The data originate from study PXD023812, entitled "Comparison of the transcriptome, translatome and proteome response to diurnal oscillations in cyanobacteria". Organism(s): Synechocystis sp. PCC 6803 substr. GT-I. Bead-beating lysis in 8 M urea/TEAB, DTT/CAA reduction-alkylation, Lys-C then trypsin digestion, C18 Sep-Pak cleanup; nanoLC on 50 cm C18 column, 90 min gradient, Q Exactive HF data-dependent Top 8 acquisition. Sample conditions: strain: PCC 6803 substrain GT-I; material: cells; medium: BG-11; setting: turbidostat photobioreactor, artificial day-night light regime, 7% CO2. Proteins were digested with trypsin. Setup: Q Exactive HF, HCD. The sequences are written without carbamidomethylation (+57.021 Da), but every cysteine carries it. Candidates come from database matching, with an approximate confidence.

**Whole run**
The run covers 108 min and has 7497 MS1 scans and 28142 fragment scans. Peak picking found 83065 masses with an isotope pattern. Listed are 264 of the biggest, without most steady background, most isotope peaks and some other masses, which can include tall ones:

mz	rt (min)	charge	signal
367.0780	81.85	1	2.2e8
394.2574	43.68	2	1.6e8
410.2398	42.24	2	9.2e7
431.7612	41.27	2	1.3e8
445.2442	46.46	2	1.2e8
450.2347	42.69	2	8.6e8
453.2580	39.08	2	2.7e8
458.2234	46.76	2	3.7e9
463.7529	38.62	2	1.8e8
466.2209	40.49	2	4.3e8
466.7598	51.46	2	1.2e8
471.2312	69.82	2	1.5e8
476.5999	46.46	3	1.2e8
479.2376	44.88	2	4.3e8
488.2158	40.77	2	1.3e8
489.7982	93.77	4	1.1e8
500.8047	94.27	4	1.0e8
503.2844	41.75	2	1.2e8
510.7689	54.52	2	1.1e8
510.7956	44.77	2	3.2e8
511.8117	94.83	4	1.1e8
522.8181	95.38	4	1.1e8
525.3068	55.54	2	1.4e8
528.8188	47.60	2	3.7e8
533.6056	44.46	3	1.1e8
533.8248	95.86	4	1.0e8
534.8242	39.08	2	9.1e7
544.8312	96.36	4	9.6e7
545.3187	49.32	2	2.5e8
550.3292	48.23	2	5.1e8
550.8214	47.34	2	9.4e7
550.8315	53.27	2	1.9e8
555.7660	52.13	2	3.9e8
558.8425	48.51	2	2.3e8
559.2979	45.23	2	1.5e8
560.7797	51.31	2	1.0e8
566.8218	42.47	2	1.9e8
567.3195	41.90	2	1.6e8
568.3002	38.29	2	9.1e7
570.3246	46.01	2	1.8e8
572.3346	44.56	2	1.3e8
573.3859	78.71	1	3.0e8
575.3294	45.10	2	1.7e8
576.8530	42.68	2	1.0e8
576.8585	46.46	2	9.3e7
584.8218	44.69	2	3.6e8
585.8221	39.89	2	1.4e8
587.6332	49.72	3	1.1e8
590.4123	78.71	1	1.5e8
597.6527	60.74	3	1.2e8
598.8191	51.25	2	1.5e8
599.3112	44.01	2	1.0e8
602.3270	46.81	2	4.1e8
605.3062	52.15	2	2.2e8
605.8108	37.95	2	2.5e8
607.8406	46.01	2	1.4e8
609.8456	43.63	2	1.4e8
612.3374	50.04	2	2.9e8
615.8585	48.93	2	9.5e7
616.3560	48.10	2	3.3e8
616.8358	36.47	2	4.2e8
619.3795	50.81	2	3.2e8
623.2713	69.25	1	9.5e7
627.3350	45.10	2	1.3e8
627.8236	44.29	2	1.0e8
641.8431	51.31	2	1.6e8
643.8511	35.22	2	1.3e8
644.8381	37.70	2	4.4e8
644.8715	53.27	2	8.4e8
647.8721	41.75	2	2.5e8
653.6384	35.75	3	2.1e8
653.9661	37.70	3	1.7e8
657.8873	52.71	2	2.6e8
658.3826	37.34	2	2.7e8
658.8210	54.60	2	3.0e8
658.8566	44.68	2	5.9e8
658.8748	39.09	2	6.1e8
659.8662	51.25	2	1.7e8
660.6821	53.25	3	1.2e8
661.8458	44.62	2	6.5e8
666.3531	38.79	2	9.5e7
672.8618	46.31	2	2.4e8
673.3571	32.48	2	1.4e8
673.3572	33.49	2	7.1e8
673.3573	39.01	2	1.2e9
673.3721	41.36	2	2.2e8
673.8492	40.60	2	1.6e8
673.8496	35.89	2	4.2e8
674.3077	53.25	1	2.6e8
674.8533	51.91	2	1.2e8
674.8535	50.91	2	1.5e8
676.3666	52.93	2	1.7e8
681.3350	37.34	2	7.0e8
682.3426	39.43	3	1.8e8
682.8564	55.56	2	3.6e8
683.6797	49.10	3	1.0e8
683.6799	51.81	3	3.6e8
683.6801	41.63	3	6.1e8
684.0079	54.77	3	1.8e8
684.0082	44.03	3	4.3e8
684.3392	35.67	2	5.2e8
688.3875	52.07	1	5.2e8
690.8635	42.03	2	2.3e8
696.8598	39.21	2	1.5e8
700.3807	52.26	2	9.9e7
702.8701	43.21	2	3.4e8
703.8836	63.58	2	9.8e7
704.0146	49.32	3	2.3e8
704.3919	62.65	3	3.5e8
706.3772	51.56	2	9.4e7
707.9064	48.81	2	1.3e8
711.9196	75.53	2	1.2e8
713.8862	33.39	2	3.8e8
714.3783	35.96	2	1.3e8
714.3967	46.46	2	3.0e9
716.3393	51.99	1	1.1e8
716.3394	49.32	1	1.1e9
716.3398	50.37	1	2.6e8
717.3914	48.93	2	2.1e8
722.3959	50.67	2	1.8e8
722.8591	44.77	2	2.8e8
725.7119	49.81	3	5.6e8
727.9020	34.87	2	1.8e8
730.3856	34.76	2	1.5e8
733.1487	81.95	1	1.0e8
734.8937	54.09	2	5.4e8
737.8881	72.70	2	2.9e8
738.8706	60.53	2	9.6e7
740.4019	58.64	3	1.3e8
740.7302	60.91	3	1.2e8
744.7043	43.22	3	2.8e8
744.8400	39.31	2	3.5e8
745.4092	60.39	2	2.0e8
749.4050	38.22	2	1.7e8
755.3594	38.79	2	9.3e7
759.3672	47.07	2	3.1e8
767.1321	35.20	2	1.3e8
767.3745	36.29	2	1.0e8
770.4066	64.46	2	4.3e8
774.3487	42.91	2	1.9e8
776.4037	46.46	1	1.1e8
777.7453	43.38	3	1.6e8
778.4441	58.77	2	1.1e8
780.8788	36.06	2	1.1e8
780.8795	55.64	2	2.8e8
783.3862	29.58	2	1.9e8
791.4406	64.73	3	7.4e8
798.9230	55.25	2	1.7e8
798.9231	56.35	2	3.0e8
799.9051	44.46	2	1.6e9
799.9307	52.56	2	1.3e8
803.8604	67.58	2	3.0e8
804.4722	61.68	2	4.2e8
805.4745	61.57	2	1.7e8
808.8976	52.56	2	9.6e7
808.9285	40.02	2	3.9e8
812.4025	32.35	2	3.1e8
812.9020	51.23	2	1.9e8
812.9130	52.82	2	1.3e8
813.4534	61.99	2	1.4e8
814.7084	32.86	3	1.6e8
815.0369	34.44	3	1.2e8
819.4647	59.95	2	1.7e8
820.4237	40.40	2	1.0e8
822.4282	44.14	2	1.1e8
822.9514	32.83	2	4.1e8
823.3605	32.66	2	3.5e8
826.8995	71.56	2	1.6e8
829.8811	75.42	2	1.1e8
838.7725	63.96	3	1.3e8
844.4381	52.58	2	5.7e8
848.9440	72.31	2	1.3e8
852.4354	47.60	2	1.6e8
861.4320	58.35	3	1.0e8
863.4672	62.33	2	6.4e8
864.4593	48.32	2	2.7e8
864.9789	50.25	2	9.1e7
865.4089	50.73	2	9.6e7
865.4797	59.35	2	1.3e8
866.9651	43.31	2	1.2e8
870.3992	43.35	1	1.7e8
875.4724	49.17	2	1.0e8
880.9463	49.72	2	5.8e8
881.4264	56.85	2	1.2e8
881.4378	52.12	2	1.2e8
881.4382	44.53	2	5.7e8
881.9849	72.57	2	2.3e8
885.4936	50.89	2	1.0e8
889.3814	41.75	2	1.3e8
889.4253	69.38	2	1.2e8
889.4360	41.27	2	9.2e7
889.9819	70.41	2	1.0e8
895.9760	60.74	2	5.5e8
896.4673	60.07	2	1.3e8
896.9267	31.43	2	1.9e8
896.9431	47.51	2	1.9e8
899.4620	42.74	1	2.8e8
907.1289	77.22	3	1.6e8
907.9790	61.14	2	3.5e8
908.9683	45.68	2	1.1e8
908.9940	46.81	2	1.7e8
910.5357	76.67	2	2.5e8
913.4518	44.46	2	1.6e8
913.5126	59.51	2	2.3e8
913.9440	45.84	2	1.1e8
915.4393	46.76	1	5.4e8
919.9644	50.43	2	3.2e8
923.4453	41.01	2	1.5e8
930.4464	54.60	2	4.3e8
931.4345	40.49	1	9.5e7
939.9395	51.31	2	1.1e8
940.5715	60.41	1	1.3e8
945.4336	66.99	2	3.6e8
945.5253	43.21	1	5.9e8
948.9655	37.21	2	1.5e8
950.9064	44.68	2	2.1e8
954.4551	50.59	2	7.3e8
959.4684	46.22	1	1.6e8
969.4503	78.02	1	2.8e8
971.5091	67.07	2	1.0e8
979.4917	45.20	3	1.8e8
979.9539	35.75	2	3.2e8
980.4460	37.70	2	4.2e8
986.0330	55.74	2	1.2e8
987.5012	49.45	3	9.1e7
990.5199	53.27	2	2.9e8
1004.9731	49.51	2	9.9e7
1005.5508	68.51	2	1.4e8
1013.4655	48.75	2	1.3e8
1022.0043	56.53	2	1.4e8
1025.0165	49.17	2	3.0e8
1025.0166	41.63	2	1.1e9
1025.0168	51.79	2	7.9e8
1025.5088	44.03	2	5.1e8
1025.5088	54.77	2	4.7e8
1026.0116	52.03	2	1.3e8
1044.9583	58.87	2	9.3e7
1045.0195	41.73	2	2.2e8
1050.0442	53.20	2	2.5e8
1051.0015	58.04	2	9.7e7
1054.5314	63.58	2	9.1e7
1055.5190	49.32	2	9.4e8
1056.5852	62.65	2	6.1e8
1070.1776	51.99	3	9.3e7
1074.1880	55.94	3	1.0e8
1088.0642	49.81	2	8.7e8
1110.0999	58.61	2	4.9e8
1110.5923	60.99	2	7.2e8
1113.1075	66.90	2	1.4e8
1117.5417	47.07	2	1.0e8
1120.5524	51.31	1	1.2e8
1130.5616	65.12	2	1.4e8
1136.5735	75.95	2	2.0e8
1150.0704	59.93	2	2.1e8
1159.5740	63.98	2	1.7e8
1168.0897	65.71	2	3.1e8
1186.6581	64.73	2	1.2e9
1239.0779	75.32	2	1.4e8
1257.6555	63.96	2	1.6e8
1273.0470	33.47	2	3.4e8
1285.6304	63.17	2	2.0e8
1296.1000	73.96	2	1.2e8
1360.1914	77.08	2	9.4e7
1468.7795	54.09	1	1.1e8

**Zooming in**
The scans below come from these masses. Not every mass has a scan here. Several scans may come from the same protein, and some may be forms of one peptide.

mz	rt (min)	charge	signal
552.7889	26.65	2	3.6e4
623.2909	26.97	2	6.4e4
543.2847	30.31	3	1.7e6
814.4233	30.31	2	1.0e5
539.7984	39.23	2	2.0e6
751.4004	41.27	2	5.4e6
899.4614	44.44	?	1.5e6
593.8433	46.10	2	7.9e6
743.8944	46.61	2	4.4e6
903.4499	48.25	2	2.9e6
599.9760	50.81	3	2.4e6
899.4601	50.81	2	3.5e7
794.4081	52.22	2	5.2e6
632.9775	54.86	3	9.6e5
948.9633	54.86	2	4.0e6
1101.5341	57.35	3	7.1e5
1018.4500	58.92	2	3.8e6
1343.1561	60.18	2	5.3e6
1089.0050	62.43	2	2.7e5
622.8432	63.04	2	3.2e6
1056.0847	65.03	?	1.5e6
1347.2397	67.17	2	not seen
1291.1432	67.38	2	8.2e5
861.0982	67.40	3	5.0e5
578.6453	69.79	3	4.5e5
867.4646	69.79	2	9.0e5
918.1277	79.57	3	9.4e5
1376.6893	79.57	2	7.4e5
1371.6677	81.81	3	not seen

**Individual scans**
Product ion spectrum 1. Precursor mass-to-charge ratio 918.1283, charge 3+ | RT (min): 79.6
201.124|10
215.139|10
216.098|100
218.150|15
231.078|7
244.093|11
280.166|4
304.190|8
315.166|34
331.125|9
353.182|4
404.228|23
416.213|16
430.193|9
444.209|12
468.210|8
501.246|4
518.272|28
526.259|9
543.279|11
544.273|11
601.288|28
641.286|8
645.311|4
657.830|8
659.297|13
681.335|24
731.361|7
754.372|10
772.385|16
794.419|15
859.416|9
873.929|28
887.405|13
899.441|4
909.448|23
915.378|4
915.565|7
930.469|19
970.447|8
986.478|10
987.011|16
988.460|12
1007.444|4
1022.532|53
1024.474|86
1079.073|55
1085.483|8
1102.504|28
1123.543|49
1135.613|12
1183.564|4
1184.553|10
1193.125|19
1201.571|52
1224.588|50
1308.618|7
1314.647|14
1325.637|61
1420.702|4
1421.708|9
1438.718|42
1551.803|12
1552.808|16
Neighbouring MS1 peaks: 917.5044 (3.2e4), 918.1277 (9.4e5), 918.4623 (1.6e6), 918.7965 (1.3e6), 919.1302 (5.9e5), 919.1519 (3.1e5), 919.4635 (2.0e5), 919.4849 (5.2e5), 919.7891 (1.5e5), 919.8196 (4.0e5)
Annotation: 218.150 -> y2 +AK, 404.228 -> y3 +W, 518.272 -> y4 +N, 681.335 -> y5 +Y, 794.419 -> y6 +L, 909.448 -> y7 +D, 1024.474 -> y8 +D, 1123.543 -> y9 +V, 1224.588 -> y10 +T, 1325.637 -> y11 +T, 1438.718 -> y12 +L, 1551.803 -> y13 +I, 216.098 -> b2 +SQ, 315.166 -> b3 +V, 416.213 -> b4 +T, 544.273 -> b5 +Q, 659.297 -> b6 +D, 772.385 -> b7 +L, 859.416 -> b8 +S, 988.460 -> b9 +E, 1102.504 -> b10 +N, 1201.571 -> b11 +V, 1314.647 -> b12 +I, 201.124 -> y2-NH3, 501.246 -> y4-NH3, 1007.444 -> y8-NH3, 1308.618 -> y11-NH3, 1420.702 -> y12-H2O, 526.259 -> b5-H2O, 641.286 -> b6-H2O, 754.372 -> b7-H2O, 970.447 -> b9-H2O, 1085.483 -> b10-NH3, 1183.564 -> b11-H2O, 1184.553 -> b11-NH3, 215.139 -> int(LT), 244.093 -> int(QD), 331.125 -> int(SEN), 430.193 -> int(SENV), 444.209 -> int(VTQD), 1552.808 -> y13 iso1
Matches: {"SQVTQDLSENVILTTVDDLYNWAK": "99%"}

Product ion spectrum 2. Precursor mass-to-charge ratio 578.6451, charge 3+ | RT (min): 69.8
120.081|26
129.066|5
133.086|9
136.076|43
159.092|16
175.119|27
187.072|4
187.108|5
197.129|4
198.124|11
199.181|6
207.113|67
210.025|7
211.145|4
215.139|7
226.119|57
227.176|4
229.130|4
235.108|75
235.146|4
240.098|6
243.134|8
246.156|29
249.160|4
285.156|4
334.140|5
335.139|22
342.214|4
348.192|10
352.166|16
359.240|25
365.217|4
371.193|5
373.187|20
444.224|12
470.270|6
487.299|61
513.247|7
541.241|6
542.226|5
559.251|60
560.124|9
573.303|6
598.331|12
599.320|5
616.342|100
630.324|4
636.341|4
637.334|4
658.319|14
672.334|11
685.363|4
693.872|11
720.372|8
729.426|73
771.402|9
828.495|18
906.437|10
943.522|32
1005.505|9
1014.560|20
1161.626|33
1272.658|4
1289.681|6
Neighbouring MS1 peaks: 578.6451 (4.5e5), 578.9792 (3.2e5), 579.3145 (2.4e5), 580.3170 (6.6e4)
Annotation: 175.119 -> y1 +R, 246.156 -> y2 +A, 359.240 -> y3 +L, 487.299 -> y4 +Q, 616.342 -> y5 +E, 729.426 -> y6 +L, 365.217 -> y6 2+, 828.495 -> y7 +V, 943.522 -> y8 +D, 1014.560 -> y9 +A, 1161.626 -> y10 +F, 1289.681 -> y11 +Q, 693.872 -> y12 2+ +P, 235.108 -> b2 +AY, 348.192 -> b3 +L, 573.303 -> b5 +PQ, 720.372 -> b6 +F, 906.437 -> b8 +AD, 1005.505 -> b9 +V, 229.130 -> y2-NH3, 342.214 -> y3-NH3, 470.270 -> y4-NH3, 598.331 -> y5-H2O, 599.320 -> y5-NH3, 1272.658 -> y11-NH3, 636.341 -> y11-H2O 2+, 685.363 -> y12-NH3 2+, 207.113 -> a2, 187.072 -> int(AD), 198.124 -> int(PQ-CO), 211.145 -> int(LP), 215.139 -> int(LE-CO), 226.119 -> int(PQ), 243.134 -> int(LE), 334.140 -> int(FAD), 371.193 -> int(LEQ), 373.187 -> int(PQF), 444.224 -> int(PQFA), 559.251 -> int(PQFAD), 658.319 -> int(PQFADV), 120.081 -> immonium F, 136.076 -> immonium Y
Matches: {"AYLPQFADVLEQLAR": "99%"}

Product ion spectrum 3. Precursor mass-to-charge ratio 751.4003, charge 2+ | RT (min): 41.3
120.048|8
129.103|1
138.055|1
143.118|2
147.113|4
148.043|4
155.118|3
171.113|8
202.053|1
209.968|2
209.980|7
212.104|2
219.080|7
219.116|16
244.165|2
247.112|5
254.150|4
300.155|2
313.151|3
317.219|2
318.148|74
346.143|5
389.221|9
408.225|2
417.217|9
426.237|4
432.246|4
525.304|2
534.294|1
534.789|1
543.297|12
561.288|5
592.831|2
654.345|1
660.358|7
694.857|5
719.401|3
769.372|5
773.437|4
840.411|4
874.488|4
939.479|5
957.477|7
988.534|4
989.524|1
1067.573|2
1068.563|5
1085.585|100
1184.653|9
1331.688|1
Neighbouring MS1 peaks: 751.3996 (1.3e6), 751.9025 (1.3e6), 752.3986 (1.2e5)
Annotation: 147.113 -> y1 +K, 317.219 -> y3 +AV, 432.246 -> y4 +D, 561.288 -> y5 +E, 660.358 -> y6 +V, 773.437 -> y7 +I, 874.488 -> y8 +T, 988.534 -> y9 +N, 1085.585 -> y10 +P, 543.297 -> y10 2+, 1184.653 -> y11 +V, 592.831 -> y11 2+, 1331.688 -> y12 +M(ox), 171.113 -> b2 +VA, 318.148 -> b3 +M(ox), 417.217 -> b4 +V, 129.103 -> y1-H2O, 1067.573 -> y10-H2O, 1068.563 -> y10-NH3, 534.294 -> y10-H2O 2+, 254.150 -> b3-CH4SO, 143.118 -> a2, 389.221 -> a4, 719.401 -> precursor-CH4SO 2+, 212.104 -> int(PN), 219.080 -> int(AM(ox)), 219.116 -> int(M(ox)V-CO), 247.112 -> int(M(ox)V), 313.151 -> int(PNT), 426.237 -> int(PNTI), 525.304 -> int(PNTIV), 654.345 -> int(PNTIVE)
Matches: {"VAM(ox)VPNTIVEDAVK": "99%"}

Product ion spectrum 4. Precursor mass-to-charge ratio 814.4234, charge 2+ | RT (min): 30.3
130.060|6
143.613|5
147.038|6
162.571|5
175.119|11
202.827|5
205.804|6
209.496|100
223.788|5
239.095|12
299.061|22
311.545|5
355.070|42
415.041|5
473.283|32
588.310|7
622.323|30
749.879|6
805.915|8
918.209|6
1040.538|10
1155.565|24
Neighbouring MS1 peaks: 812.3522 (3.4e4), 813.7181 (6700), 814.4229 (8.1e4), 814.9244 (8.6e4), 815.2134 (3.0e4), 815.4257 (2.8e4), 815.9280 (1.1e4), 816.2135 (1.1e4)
Annotation: 175.119 -> y1 +R, 473.283 -> y4 +NLA, 588.310 -> y5 +D, 622.323 -> y10 2+, 1040.538 -> b9, 1155.565 -> b10 +D, 805.915 -> precursor-NH3 2+
Matches: {"IVGDRQELEDNLAR": "90%"}

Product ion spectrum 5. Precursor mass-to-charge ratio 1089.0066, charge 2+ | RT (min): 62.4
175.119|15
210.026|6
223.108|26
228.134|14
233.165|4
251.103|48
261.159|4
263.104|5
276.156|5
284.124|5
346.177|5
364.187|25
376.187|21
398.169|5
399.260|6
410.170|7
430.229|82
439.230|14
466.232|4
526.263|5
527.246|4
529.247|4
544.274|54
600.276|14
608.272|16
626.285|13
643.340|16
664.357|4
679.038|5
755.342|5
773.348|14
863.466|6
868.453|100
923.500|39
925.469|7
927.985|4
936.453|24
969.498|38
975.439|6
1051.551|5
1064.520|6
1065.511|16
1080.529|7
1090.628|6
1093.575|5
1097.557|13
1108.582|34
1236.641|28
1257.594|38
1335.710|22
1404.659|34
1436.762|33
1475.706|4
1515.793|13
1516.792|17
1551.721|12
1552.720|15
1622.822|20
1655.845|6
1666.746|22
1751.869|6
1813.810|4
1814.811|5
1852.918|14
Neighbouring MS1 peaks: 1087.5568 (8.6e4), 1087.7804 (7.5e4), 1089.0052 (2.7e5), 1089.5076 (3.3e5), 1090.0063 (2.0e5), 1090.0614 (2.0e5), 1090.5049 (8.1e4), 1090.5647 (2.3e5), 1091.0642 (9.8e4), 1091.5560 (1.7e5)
Annotation: 276.156 -> y2 +EK, 430.229 -> y4 +PG, 544.274 -> y5 +N, 643.340 -> y6 +V, 868.453 -> y8 +PQ, 969.498 -> y9 +T, 1097.557 -> y10 +Q, 1257.594 -> y11 +C, 1404.659 -> y12 +F, 1551.721 -> y13 +F, 1666.746 -> y14 +D, 1813.810 -> y15 +F, 251.103 -> b2 +SY, 364.187 -> b3 +L, 626.285 -> b5 +FD, 773.348 -> b6 +F, 526.263 -> y5-H2O, 527.246 -> y5-NH3, 1080.529 -> y10-NH3, 346.177 -> b3-H2O, 608.272 -> b5-H2O, 755.342 -> b6-H2O, 223.108 -> a2, 228.134 -> int(QV), 233.165 -> int(LF-CO), 261.159 -> int(LF), 263.104 -> int(FD), 284.124 -> int(PGE), 376.187 -> int(LFD), 398.169 -> int(NPGE), 410.170 -> int(FDF), 439.230 -> int(PQVN), 1552.720 -> y13 iso1, 1814.811 -> y15 iso1
Matches: {"SYLFDFFCQTPQVNPGEK": "99%"}

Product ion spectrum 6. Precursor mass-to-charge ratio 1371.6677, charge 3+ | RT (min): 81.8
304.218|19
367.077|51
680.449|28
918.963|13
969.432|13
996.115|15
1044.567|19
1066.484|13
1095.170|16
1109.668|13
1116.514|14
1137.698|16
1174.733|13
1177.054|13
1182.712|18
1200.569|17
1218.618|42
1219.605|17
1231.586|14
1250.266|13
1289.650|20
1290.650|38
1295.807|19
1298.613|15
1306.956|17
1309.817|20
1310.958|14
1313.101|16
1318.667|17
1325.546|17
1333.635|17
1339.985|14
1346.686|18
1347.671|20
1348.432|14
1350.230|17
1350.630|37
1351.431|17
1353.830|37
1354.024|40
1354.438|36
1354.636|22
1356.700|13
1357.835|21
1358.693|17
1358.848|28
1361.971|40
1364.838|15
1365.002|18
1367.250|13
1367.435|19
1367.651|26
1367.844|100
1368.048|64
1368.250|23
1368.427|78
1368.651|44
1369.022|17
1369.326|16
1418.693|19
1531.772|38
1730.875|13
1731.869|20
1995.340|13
Annotation: nothing assigned
Matches: not identified

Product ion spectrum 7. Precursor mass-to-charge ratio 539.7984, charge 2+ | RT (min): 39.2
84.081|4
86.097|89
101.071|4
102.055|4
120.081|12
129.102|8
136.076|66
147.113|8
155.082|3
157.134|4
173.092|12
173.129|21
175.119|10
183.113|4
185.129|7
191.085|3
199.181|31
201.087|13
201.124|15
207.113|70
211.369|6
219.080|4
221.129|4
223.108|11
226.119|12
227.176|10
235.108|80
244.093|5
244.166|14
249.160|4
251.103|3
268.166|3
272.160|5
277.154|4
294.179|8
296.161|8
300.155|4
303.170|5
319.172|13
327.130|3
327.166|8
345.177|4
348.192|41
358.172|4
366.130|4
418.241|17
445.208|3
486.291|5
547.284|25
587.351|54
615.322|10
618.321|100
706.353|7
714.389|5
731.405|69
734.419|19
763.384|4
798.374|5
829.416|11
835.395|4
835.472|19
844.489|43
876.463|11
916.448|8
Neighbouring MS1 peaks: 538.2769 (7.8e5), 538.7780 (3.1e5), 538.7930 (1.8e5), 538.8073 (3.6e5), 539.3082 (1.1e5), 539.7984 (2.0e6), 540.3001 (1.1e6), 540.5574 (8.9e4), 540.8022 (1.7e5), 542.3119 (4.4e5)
Annotation: 175.119 -> y1 +R, 319.172 -> y3 +GS, 418.241 -> y4 +V, 547.284 -> y5 +E, 618.321 -> y6 +A, 731.405 -> y7 +I, 844.489 -> y8 +L, 235.108 -> b2 +AY, 348.192 -> b3 +L, 207.113 -> a2, 157.134 -> int(IA-CO), 173.092 -> int(AE-CO), 185.129 -> int(IA), 199.181 -> int(LI-CO), 201.087 -> int(AE), 227.176 -> int(LI), 249.160 -> int(YL-CO), 277.154 -> int(YL), 300.155 -> int(AEV), 86.097 -> immonium L/I, 102.055 -> immonium E, 136.076 -> immonium Y
Matches: {"AYLIAEVGSR": "99%"}

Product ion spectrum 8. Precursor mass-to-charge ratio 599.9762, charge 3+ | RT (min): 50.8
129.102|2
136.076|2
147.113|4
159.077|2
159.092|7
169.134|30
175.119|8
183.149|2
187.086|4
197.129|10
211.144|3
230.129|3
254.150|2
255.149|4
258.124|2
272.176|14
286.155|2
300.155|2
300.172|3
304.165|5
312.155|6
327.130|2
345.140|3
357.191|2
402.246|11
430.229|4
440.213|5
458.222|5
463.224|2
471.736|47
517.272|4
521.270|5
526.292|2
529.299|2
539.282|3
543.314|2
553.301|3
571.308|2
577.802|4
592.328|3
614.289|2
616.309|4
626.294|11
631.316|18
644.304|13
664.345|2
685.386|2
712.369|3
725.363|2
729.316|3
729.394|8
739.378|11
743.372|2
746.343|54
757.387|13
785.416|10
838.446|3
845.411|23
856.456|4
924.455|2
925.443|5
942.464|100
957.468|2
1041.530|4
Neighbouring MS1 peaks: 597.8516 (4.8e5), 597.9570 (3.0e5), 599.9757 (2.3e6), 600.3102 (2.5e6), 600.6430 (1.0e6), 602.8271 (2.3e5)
Annotation: 175.119 -> y1 +R, 402.246 -> y3 +NL, 517.272 -> y4 +D, 631.316 -> y5 +N, 746.343 -> y6 +D, 845.411 -> y7 +V, 942.464 -> y8 +P, 471.736 -> y8 2+, 1041.530 -> y9 +V, 521.270 -> y9 2+, 300.172 -> b2 +WI, 357.191 -> b3 +G, 644.304 -> b6 +TEG, 757.387 -> b7 +I, 856.456 -> b8 +V, 614.289 -> y5-NH3, 729.316 -> y6-NH3, 924.455 -> y8-H2O, 925.443 -> y8-NH3, 463.224 -> y8-NH3 2+, 712.369 -> y13-H2O 2+, 626.294 -> b6-H2O, 739.378 -> b7-H2O, 838.446 -> b8-H2O, 272.176 -> a2, 616.309 -> a6, 729.394 -> a7, 159.077 -> int(GT), 169.134 -> int(VP-CO), 197.129 -> int(VP), 300.155 -> int(EGI), 312.155 -> int(PVD), 345.140 -> int(GTEG), 159.092 -> immonium W
Matches: {"WIGTEGIVPVDNDNLR": "99%"}

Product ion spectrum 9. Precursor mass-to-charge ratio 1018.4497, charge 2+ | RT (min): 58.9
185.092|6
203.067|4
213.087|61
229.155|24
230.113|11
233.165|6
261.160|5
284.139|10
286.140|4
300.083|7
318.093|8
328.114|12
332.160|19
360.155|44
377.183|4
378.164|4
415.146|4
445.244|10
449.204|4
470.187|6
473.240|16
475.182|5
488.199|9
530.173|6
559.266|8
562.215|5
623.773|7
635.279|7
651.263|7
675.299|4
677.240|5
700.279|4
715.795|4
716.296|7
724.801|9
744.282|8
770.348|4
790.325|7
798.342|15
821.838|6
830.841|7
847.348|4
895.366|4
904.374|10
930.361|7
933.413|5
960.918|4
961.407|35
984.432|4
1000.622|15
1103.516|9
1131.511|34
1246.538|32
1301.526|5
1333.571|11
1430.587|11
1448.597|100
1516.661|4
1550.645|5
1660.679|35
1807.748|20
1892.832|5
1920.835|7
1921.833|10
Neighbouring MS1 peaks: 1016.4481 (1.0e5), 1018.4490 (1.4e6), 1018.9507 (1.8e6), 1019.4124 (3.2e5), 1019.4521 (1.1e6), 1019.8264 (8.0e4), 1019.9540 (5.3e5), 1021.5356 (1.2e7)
Annotation: 229.155 -> y2 +LP, 1516.661 -> y13, 635.279 -> b5, 798.342 -> b6 +Y, 961.407 -> b7 +Y, 1131.511 -> b9 +GL, 1246.538 -> b10 +D, 623.773 -> b10 2+, 1333.571 -> b11 +S, 1448.597 -> b12 +D, 724.801 -> b12 2+, 1660.679 -> b14 +PD, 830.841 -> b14 2+, 1807.748 -> b15 +F, 904.374 -> b15 2+, 1920.835 -> b16 +L, 960.918 -> b16 2+, 473.240 -> y4-H2O, 1430.587 -> b12-H2O, 715.795 -> b12-H2O 2+, 716.296 -> b12-NH3 2+, 821.838 -> b14-H2O 2+, 895.366 -> b15-H2O 2+, 770.348 -> a6, 933.413 -> a7, 1103.516 -> a9, 1892.832 -> a16, 185.092 -> int(DP-CO), 203.067 -> int(DS), 213.087 -> int(DP), 233.165 -> int(FL-CO), 261.160 -> int(FL), 286.140 -> int(GLD), 300.083 -> int(DSD-H2O), 318.093 -> int(DSD), 328.114 -> int(DPD), 360.155 -> int(PDF), 415.146 -> int(DSDP), 449.204 -> int(YGLD), 475.182 -> int(DPDF), 1921.833 -> b16 iso1
Matches: {"FTDRDYYGLDSDPDFLP": "99%"}

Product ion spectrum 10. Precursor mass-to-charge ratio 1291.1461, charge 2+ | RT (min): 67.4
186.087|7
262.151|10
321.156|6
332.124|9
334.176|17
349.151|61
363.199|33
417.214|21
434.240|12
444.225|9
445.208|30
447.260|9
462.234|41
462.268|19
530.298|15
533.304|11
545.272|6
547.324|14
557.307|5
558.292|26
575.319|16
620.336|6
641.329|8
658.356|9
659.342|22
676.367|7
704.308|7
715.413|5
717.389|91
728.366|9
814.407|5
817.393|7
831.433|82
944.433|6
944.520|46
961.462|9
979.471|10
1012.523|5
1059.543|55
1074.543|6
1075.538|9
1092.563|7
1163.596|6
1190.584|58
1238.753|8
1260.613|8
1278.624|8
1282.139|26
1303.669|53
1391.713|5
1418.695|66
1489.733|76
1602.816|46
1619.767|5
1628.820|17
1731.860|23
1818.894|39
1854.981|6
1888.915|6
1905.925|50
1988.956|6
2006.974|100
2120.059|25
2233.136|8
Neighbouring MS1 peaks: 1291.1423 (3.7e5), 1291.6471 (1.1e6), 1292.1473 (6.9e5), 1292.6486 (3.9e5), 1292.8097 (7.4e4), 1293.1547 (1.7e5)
Annotation: 262.151 -> y2 +SR, 363.199 -> y3 +T, 462.268 -> y4 +V, 533.304 -> y5 +A, 620.336 -> y6 +S, 717.389 -> y7 +P, 831.433 -> y8 +N, 944.520 -> y9 +I, 1059.543 -> y10 +D, 1190.584 -> y11 +M, 1303.669 -> y12 +L, 1418.695 -> y13 +D, 1489.733 -> y14 +A, 1602.816 -> y15 +L, 1731.860 -> y16 +E, 1818.894 -> y17 +S, 1905.925 -> y18 +S, 2006.974 -> y19 +T, 2233.136 -> y21 +LI, 186.087 -> b2 +QG, 349.151 -> b3 +Y, 462.234 -> b4 +L, 575.319 -> b5 +I, 676.367 -> b6 +T, 979.471 -> b9 +SSE, 1092.563 -> b10 +L, 1163.596 -> b11 +A, 1278.624 -> b12 +D, 1391.713 -> b13 +L, 814.407 -> y8-NH3, 1988.956 -> y19-H2O, 332.124 -> b3-NH3, 444.225 -> b4-H2O, 445.208 -> b4-NH3, 557.307 -> b5-H2O, 558.292 -> b5-NH3, 658.356 -> b6-H2O, 659.342 -> b6-NH3, 961.462 -> b9-H2O, 1074.543 -> b10-H2O, 1075.538 -> b10-NH3, 1260.613 -> b12-H2O, 1619.767 -> b15-H2O, 321.156 -> a3, 434.240 -> a4, 547.324 -> a5, 1282.139 -> precursor-H2O 2+, 334.176 -> int(GYL), 447.260 -> int(GYLI)
Matches: {"QGYLITSSELADLMDINPSAVTSR": "99%"}

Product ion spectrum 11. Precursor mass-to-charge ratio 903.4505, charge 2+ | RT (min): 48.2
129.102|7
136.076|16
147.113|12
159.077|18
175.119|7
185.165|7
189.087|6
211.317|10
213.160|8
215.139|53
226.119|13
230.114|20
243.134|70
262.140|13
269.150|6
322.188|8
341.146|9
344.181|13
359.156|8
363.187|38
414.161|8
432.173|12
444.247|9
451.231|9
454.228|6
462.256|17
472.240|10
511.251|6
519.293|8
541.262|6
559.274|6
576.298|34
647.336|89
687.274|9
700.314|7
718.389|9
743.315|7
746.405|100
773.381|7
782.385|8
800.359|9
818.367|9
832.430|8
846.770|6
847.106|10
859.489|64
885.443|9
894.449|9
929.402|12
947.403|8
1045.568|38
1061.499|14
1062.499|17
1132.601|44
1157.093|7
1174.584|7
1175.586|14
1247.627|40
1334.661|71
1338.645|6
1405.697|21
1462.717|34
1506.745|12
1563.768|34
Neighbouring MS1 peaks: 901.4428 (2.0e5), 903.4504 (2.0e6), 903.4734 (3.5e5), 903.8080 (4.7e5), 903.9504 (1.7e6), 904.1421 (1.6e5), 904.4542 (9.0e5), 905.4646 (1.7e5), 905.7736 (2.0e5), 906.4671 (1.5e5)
Annotation: 147.113 -> y1 +K, 262.140 -> y2 +D, 363.187 -> y3 +T, 462.256 -> y4 +V, 576.298 -> y5 +N, 647.336 -> y6 +A, 746.405 -> y7 +V, 859.489 -> y8 +I, 1045.568 -> y9 +W, 1132.601 -> y10 +S, 1247.627 -> y11 +D, 1334.661 -> y12 +S, 1405.697 -> y13 +A, 1462.717 -> y14 +G, 1563.768 -> y15 +T, 782.385 -> y15 2+, 243.134 -> b2 +LE, 344.181 -> b3 +T, 472.240 -> b5 +GA, 559.274 -> b6 +S, 947.403 -> b9 +DSW, 129.102 -> y1-H2O, 444.247 -> y4-H2O, 773.381 -> y15-H2O 2+, 454.228 -> b5-H2O, 541.262 -> b6-H2O, 743.315 -> b8-H2O, 929.402 -> b9-H2O, 215.139 -> a2, 894.449 -> precursor-H2O 2+, 159.077 -> int(TG), 185.165 -> int(IV-CO), 213.160 -> int(IV), 230.114 -> int(TGA), 359.156 -> int(ETGA)
Matches: {"LETGASDSWIVANVTDK": "99%"}

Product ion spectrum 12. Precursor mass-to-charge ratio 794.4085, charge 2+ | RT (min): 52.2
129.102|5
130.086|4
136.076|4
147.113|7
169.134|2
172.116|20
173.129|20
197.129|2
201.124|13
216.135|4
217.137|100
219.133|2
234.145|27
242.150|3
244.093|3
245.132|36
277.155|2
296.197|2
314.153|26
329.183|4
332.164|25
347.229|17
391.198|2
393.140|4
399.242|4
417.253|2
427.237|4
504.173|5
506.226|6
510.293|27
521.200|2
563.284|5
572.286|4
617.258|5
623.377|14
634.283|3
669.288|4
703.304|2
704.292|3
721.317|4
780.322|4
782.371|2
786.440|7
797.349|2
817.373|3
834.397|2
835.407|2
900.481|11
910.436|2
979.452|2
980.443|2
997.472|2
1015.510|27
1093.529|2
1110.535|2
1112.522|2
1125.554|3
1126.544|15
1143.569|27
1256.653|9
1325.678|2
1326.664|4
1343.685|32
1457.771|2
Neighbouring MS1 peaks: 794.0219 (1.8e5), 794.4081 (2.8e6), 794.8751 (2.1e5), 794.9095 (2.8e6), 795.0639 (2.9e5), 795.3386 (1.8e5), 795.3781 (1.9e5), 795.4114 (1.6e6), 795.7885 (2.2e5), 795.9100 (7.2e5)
Annotation: 147.113 -> y1 +K, 234.145 -> y2 +S, 347.229 -> y3 +L, 510.293 -> y4 +Y, 623.377 -> y5 +L, 786.440 -> y6 +Y, 900.481 -> y7 +N, 1015.510 -> y8 +D, 1143.569 -> y9 +Q, 572.286 -> y9 2+, 1256.653 -> y10 +L, 1343.685 -> y11 +S, 245.132 -> b2 +ML, 332.164 -> b3 +S, 129.102 -> y1-H2O, 130.086 -> y1-NH3, 216.135 -> y2-H2O, 1125.554 -> y9-H2O, 1126.544 -> y9-NH3, 563.284 -> y9-H2O 2+, 1325.678 -> y11-H2O, 1326.664 -> y11-NH3, 314.153 -> b3-H2O, 427.237 -> b4-H2O, 217.137 -> a2, 173.129 -> int(LS-CO), 201.124 -> int(LS), 242.150 -> int(LQ), 244.093 -> int(QD), 277.155 -> int(YL), 329.183 -> int(SLQ), 391.198 -> int(NYL), 393.140 -> int(DNY), 506.226 -> int(DNYL), 521.200 -> int(QDNY), 136.076 -> immonium Y
Matches: {"MLSLQDNYLYLSK": "99%"}

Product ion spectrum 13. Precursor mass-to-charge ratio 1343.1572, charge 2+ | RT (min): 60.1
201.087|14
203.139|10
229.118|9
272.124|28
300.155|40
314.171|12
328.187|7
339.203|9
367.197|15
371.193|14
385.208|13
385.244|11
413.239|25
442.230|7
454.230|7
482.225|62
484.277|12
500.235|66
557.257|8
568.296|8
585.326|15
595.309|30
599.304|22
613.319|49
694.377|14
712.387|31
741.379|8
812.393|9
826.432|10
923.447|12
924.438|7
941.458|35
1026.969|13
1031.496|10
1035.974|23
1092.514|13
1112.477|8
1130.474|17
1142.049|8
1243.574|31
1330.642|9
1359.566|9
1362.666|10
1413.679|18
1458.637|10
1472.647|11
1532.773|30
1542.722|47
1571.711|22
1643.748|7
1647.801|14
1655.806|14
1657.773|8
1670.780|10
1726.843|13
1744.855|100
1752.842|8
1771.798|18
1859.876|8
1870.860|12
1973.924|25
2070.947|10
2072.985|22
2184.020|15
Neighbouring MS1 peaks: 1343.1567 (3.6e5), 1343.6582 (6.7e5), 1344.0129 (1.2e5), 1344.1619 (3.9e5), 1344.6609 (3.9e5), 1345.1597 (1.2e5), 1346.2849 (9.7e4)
Annotation: nothing assigned
Matches: unknown

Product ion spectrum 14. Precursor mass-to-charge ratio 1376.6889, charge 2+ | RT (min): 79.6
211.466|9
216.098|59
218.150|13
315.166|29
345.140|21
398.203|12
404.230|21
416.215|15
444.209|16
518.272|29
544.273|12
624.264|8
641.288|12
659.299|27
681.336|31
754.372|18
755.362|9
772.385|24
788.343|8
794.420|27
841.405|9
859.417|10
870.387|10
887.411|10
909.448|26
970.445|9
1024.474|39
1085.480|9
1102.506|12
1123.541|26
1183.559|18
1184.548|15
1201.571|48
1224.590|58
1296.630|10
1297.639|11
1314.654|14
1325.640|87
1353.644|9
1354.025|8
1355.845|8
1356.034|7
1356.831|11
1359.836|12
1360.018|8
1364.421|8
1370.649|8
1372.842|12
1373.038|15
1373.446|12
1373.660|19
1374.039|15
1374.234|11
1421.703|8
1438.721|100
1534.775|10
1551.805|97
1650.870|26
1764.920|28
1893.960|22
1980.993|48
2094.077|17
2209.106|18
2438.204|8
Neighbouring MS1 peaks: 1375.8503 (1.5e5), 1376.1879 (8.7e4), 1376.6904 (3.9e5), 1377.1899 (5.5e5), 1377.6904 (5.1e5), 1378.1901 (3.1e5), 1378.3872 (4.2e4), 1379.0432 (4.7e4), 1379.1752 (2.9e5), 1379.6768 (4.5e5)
The same neutral mass as scan 1, at another charge and at about the same time. The peaks in common include scan 1's y6, y7, y8, y9, y10, y11, y12 and y13.
Annotation: 218.150 -> y2 +AK, 404.230 -> y3 +W, 518.272 -> y4 +N, 681.336 -> y5 +Y, 794.420 -> y6 +L, 909.448 -> y7 +D, 1024.474 -> y8 +D, 1123.541 -> y9 +V, 1224.590 -> y10 +T, 1325.640 -> y11 +T, 1438.721 -> y12 +L, 1551.805 -> y13 +I, 1650.870 -> y14 +V, 1764.920 -> y15 +N, 1893.960 -> y16 +E, 1980.993 -> y17 +S, 2094.077 -> y18 +L, 2209.106 -> y19 +D, 2438.204 -> y21 +TQ, 216.098 -> b2 +SQ, 315.166 -> b3 +V, 416.215 -> b4 +T, 544.273 -> b5 +Q, 659.299 -> b6 +D, 772.385 -> b7 +L, 859.417 -> b8 +S, 1102.506 -> b10 +EN, 1201.571 -> b11 +V, 1314.654 -> b12 +I, 1421.703 -> y12-NH3, 1534.775 -> y13-NH3, 398.203 -> b4-H2O, 641.288 -> b6-H2O, 754.372 -> b7-H2O, 755.362 -> b7-NH3, 841.405 -> b8-H2O, 970.445 -> b9-H2O, 1085.480 -> b10-NH3, 1183.559 -> b11-H2O, 1184.548 -> b11-NH3, 1297.639 -> b12-NH3, 345.140 -> int(TQD), 444.209 -> int(VTQD)
Matches: {"SQVTQDLSENVILTTVDDLYNWAK": "99%"}

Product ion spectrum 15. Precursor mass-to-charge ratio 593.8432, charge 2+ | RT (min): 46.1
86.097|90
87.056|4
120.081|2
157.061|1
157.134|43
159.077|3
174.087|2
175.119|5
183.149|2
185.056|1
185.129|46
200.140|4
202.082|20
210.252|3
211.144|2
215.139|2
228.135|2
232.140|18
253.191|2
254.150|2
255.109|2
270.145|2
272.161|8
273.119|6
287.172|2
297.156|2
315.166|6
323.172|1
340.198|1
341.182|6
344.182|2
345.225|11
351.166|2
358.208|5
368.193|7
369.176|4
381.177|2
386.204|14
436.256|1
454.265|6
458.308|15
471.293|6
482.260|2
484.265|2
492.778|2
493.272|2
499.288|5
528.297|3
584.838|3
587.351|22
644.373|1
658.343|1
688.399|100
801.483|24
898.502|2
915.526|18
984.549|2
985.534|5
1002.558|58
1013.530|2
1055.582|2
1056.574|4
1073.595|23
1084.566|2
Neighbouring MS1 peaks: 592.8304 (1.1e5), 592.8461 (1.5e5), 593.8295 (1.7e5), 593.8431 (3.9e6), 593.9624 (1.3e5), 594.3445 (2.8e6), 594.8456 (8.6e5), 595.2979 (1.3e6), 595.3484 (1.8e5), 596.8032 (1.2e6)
Annotation: 175.119 -> y1 +R, 232.140 -> y2 +G, 345.225 -> y3 +I, 458.308 -> y4 +L, 587.351 -> y5 +E, 688.399 -> y6 +T, 801.483 -> y7 +I, 915.526 -> y8 +N, 1002.558 -> y9 +S, 1073.595 -> y10 +A, 185.129 -> b2 +IA, 272.161 -> b3 +S, 386.204 -> b4 +N, 499.288 -> b5 +I, 898.502 -> y8-NH3, 984.549 -> y9-H2O, 985.534 -> y9-NH3, 492.778 -> y9-H2O 2+, 493.272 -> y9-NH3 2+, 1055.582 -> y10-H2O, 1056.574 -> y10-NH3, 528.297 -> y10-H2O 2+, 254.150 -> b3-H2O, 368.193 -> b4-H2O, 369.176 -> b4-NH3, 482.260 -> b5-NH3, 157.134 -> a2, 358.208 -> a4, 471.293 -> a5, 584.838 -> precursor-H2O 2+, 159.077 -> int(AS), 174.087 -> int(SN-CO), 200.140 -> int(NI-CO), 202.082 -> int(SN), 215.139 -> int(IT), 228.135 -> int(NI), 255.109 -> int(ASN-H2O), 273.119 -> int(ASN), 297.156 -> int(SNI-H2O), 315.166 -> int(SNI), 344.182 -> int(ITE), 86.097 -> immonium L/I, 87.056 -> immonium N
Matches: {"IASNITELIGR": "99%"}

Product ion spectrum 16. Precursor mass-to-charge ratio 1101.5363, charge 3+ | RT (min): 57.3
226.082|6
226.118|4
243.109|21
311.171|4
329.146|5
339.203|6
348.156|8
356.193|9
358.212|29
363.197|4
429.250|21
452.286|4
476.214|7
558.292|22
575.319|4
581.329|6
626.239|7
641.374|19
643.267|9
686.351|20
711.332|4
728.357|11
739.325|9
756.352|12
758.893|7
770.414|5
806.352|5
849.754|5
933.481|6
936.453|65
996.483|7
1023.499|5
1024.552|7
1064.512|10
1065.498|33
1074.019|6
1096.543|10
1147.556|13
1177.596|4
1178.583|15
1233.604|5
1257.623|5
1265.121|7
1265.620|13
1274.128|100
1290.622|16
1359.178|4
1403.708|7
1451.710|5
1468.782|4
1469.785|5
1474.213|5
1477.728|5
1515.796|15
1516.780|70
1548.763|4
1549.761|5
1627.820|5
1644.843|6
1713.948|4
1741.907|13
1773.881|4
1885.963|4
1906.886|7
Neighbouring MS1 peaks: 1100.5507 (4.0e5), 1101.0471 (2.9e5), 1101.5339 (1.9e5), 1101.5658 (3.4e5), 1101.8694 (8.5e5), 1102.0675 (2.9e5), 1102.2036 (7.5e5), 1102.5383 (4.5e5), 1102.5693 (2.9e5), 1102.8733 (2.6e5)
Annotation: 641.374 -> y6, 770.414 -> y7 +E, 933.481 -> y8 +Y, 1096.543 -> y9 +Y, 1233.604 -> y10 +H, 1290.622 -> y11 +G, 1403.708 -> y12 +L, 1516.780 -> y13 +L, 758.893 -> y13 2+, 1644.843 -> y14 +Q, 1741.907 -> y15 +P, 1885.963 -> y17 +GS, 1023.499 -> y18 2+ +C, 1074.019 -> y19 2+ +T, 1147.556 -> y20 2+ +F, 1274.128 -> y23 2+ +PGV, 1359.178 -> y25 2+ +GI, 1474.213 -> y27 2+ +DD, 243.109 -> b2 +NQ, 356.193 -> b3 +L, 643.267 -> b6 +DDG, 756.352 -> b7 +I, 1257.623 -> b12, 1627.820 -> y14-NH3, 1065.498 -> y19-NH3 2+, 1265.121 -> y23-H2O 2+, 1265.620 -> y23-NH3 2+, 226.082 -> b2-NH3, 626.239 -> b6-NH3, 739.325 -> b7-NH3, 728.357 -> a7, 226.118 -> int(PQ), 339.203 -> int(PQL), 452.286 -> int(PQLL)
Matches: {"NQLDDGIPGVFTCGSPQLLGHYYEPALGQR": "99%"}

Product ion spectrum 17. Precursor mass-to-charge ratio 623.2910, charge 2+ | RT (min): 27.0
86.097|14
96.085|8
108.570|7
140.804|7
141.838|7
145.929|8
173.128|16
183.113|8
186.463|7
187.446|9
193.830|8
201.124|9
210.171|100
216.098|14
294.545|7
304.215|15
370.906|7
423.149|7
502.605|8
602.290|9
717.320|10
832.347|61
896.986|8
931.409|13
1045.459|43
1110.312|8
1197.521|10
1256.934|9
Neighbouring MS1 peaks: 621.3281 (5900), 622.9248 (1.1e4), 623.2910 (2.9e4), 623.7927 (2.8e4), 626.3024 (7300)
Annotation: 602.290 -> y4, 717.320 -> y5 +D, 832.347 -> y6 +D, 931.409 -> y7 +V, 1045.459 -> y8 +N, 201.124 -> b2 +VT, 183.113 -> b2-H2O, 173.128 -> a2
Matches: {"VTNVDDTYYR": "99%"}

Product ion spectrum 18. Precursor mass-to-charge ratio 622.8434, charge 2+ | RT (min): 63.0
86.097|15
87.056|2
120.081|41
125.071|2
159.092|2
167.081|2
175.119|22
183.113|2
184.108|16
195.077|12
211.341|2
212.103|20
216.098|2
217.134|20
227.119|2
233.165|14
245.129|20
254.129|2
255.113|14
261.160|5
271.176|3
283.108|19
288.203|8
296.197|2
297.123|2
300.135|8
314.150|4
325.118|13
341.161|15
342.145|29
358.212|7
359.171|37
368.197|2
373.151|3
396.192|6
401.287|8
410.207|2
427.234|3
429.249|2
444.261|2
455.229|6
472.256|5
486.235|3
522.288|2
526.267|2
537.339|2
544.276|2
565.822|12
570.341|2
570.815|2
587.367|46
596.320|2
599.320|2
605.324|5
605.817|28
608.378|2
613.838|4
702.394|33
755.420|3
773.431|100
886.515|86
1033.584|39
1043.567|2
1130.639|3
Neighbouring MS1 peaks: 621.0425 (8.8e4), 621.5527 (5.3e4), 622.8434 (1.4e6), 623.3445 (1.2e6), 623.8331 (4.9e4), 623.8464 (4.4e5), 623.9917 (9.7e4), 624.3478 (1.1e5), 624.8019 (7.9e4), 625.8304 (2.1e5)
Annotation: 175.119 -> y1 +R, 288.203 -> y2 +I, 401.287 -> y3 +L, 587.367 -> y4 +W, 702.394 -> y5 +D, 773.431 -> y6 +A, 886.515 -> y7 +L, 1033.584 -> y8 +F, 1130.639 -> y9 +P, 565.822 -> y9 2+, 212.103 -> b2 +NP, 359.171 -> b3 +F, 472.256 -> b4 +L, 271.176 -> y2-NH3, 570.341 -> y4-NH3, 755.420 -> y6-H2O, 195.077 -> b2-NH3, 341.161 -> b3-H2O, 342.145 -> b3-NH3, 455.229 -> b4-NH3, 526.267 -> b5-NH3, 87.056 -> a1, 184.108 -> a2, 444.261 -> a4, 613.838 -> precursor-H2O 2+, 217.134 -> int(PF-CO), 233.165 -> int(FL-CO), 245.129 -> int(PF), 261.160 -> int(FL), 358.212 -> int(PFL), 373.151 -> int(ADW), 429.249 -> int(PFLA), 486.235 -> int(LADW), 544.276 -> int(PFLAD), 86.097 -> immonium L/I, 120.081 -> immonium F, 159.092 -> immonium W
Matches: {"NPFLADWLIR": "99%"}

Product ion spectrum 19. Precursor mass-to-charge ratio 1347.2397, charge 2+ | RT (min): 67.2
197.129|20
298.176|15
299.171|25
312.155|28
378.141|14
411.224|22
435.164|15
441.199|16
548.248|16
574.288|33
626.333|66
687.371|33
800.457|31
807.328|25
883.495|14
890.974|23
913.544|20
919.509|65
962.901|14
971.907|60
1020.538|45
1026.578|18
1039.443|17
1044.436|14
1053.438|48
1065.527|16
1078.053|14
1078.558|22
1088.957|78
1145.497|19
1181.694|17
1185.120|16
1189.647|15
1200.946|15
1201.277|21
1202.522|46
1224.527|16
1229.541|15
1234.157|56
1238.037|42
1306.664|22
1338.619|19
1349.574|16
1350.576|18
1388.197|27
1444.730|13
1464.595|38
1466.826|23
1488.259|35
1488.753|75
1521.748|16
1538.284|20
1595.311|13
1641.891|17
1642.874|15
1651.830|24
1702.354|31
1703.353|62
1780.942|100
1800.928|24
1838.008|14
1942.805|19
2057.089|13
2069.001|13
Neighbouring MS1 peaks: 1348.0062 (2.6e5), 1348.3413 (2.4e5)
Annotation: 1466.826 -> y13, 1780.942 -> y16 +PGC, 890.974 -> y16 2+, 2057.089 -> y18 +YI, 1234.157 -> y22 2+, 800.457 -> b7, 913.544 -> b8 +I, 1020.538 -> y18-NH3 2+
Matches: {"LIPVDVYIPGCPPRPEAIFDAIIK": "60%"}

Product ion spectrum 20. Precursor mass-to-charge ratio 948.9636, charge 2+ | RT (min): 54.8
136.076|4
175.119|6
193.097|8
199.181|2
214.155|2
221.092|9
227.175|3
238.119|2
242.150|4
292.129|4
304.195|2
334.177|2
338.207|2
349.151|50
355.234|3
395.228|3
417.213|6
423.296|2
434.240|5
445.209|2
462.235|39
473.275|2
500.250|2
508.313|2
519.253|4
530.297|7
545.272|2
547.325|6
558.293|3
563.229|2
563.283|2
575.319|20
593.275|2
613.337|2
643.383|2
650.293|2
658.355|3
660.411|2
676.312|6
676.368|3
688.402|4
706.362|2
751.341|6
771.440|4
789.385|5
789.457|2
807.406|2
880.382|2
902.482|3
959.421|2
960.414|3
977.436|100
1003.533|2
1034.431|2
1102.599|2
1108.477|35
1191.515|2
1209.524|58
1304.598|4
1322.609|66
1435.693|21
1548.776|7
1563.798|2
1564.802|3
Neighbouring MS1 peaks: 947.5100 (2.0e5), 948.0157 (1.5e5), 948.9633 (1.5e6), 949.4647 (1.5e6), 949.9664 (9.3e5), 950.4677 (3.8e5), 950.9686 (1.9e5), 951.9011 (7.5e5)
Annotation: 175.119 -> y1 +R, 519.253 -> y4 +SQE, 650.293 -> y5 +M, 751.341 -> y6 +T, 880.382 -> y7 +E, 977.436 -> y8 +P, 1108.477 -> y9 +M, 1209.524 -> y10 +T, 1322.609 -> y11 +L, 1435.693 -> y12 +I, 1548.776 -> y13 +L, 221.092 -> b2 +GY, 349.151 -> b3 +Q, 462.235 -> b4 +L, 575.319 -> b5 +I, 688.402 -> b6 +L, 789.457 -> b7 +T, 959.421 -> y8-H2O, 960.414 -> y8-NH3, 1191.515 -> y10-H2O, 1304.598 -> y11-H2O, 445.209 -> b4-NH3, 558.293 -> b5-NH3, 771.440 -> b7-H2O, 902.482 -> b8-H2O, 193.097 -> a2, 434.240 -> a4, 547.325 -> a5, 660.411 -> a6, 199.181 -> int(LI-CO), 214.155 -> int(QL-CO), 227.175 -> int(LI), 242.150 -> int(QL), 292.129 -> int(YQ), 355.234 -> int(QLI), 136.076 -> immonium Y
Matches: {"GYQLILTMPETMSQER": "99%"}

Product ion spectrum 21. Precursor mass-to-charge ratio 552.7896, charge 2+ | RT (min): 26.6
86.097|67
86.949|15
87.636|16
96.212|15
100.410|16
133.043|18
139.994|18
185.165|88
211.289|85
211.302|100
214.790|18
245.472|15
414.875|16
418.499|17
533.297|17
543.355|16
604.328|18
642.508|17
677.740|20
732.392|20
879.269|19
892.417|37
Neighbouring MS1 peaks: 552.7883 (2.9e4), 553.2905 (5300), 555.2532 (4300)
Annotation: 533.297 -> y5, 604.328 -> y6 +A, 732.392 -> y7 +Q, 892.417 -> y8 +C, 185.165 -> a2, 86.097 -> immonium L/I, 133.043 -> immonium C(cam)
Matches: {"LVCQALSEGK": "90%"}

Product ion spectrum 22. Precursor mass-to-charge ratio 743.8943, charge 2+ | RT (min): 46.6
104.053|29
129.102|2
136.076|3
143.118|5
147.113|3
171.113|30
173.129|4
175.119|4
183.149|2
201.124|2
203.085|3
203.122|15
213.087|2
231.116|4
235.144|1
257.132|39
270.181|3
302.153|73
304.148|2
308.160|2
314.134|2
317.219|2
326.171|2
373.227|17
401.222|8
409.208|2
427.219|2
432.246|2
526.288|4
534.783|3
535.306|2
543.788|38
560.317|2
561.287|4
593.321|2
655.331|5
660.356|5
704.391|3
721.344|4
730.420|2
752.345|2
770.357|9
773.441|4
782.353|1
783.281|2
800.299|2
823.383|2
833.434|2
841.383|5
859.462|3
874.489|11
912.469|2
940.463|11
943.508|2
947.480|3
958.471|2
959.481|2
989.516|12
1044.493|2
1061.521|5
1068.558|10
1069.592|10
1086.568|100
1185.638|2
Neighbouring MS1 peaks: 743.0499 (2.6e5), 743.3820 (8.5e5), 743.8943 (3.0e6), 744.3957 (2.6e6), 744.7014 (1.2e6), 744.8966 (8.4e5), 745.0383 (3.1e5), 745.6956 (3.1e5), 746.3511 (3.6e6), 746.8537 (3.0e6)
Against scan 3, the neutral mass is about 15.01 Da lighter. Recurring here: that scan's b2, y1, y3, y4, y5, y6, y7 and y8.
Annotation: 147.113 -> y1 +K, 317.219 -> y3 +AV, 432.246 -> y4 +D, 561.287 -> y5 +E, 660.356 -> y6 +V, 773.441 -> y7 +I, 874.489 -> y8 +T, 989.516 -> y9 +N(deam), 1086.568 -> y10 +P, 543.788 -> y10 2+, 1185.638 -> y11 +V, 593.321 -> y11 2+, 171.113 -> b2 +VA, 302.153 -> b3 +M, 401.222 -> b4 +V, 129.102 -> y1-H2O, 1068.558 -> y10-H2O, 534.783 -> y10-H2O 2+, 143.118 -> a2, 373.227 -> a4, 203.085 -> int(AM), 203.122 -> int(MV-CO), 213.087 -> int(PN(deam)), 231.116 -> int(MV), 314.134 -> int(PN(deam)T), 427.219 -> int(PN(deam)TI), 526.288 -> int(PN(deam)TIV), 655.331 -> int(PN(deam)TIVE), 104.053 -> immonium M
Matches: {"VAMVPN(deam)TIVEDAVK": "99%"}

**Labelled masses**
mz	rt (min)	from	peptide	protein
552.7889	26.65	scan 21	LVCQALSEGK	Slr1576 protein (P74609)
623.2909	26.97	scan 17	VTNVDDTYYR	Ssl0352 protein (P74795)
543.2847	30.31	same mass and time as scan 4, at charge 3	IVGDRQELEDNLAR	pdxH
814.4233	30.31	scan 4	IVGDRQELEDNLAR	pdxH
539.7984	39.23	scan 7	AYLIAEVGSR	Slr1576 protein (P74609)
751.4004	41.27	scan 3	VAM(ox)VPNTIVEDAVK	Sll1762 protein (P73643)
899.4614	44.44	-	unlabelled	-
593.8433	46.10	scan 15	IASNITELIGR	cysK
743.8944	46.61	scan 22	VAMVPN(deam)TIVEDAVK	Sll1762 protein (P73643)
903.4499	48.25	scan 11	LETGASDSWIVANVTDK	Sll2002 protein (P73680)
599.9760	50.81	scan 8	WIGTEGIVPVDNDNLR	Sll1762 protein (P73643)
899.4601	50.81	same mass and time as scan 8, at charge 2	WIGTEGIVPVDNDNLR	Sll1762 protein (P73643)
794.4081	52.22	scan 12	MLSLQDNYLYLSK	Slr0912 protein (Q55376)
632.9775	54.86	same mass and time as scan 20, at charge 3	GYQLILTMPETMSQER	cysK
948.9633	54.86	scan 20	GYQLILTMPETMSQER	cysK
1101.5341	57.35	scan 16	NQLDDGIPGVFTCGSPQLLGHYYEPALGQR	gatD
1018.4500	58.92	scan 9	FTDRDYYGLDSDPDFLP	Slr0912 protein (Q55376)
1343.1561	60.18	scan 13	unlabelled	-
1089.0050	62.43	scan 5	SYLFDFFCQTPQVNPGEK	ggt
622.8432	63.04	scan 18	NPFLADWLIR	gatD
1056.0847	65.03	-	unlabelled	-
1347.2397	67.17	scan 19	LIPVDVYIPGCPPRPEAIFDAIIK (uncertain)	ndhK1, if the peptide is right
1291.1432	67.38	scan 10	QGYLITSSELADLMDINPSAVTSR	Ssl1918 protein (P73031)
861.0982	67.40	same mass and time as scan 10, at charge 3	QGYLITSSELADLMDINPSAVTSR	Ssl1918 protein (P73031)
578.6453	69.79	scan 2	AYLPQFADVLEQLAR	ggt
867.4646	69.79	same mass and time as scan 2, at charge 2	AYLPQFADVLEQLAR	ggt
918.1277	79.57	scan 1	SQVTQDLSENVILTTVDDLYNWAK	ndhK1
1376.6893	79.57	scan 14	SQVTQDLSENVILTTVDDLYNWAK	ndhK1
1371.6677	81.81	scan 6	unlabelled	-

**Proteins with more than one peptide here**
- Scans 2 and 5: 2 peptides of Glutathione hydrolase proenzyme (ggt, P74181). These scans cover residues 66-83 and 184-198 of its 518 residues.
- Scans 3, 8 and 22: 2 peptides of Sll1762 protein (sll1762, P73643). These scans cover residues 233-246 and 347-362 of its 382 residues.
- Scans 7 and 21: 2 peptides of Slr1576 protein (slr1576, P74609). These scans cover residues 47-56 and 67-76 of its 106 residues.
- Scans 9 and 12: 2 peptides of Slr0912 protein (slr0912, Q55376). These scans cover residues 1-13 and 242-258 of its 258 residues.
- Scans 15 and 20: 2 peptides of Cysteine synthase (cysK, P73410). These scans cover residues 3-13 and 90-105 of its 312 residues.
- Scans 16 and 18: 2 peptides of Lipid II isoglutaminyl synthase (glutamine-hydrolyzing) subunit GatD (gatD, P73734). These scans cover residues 83-112 and 214-223 of its 256 residues.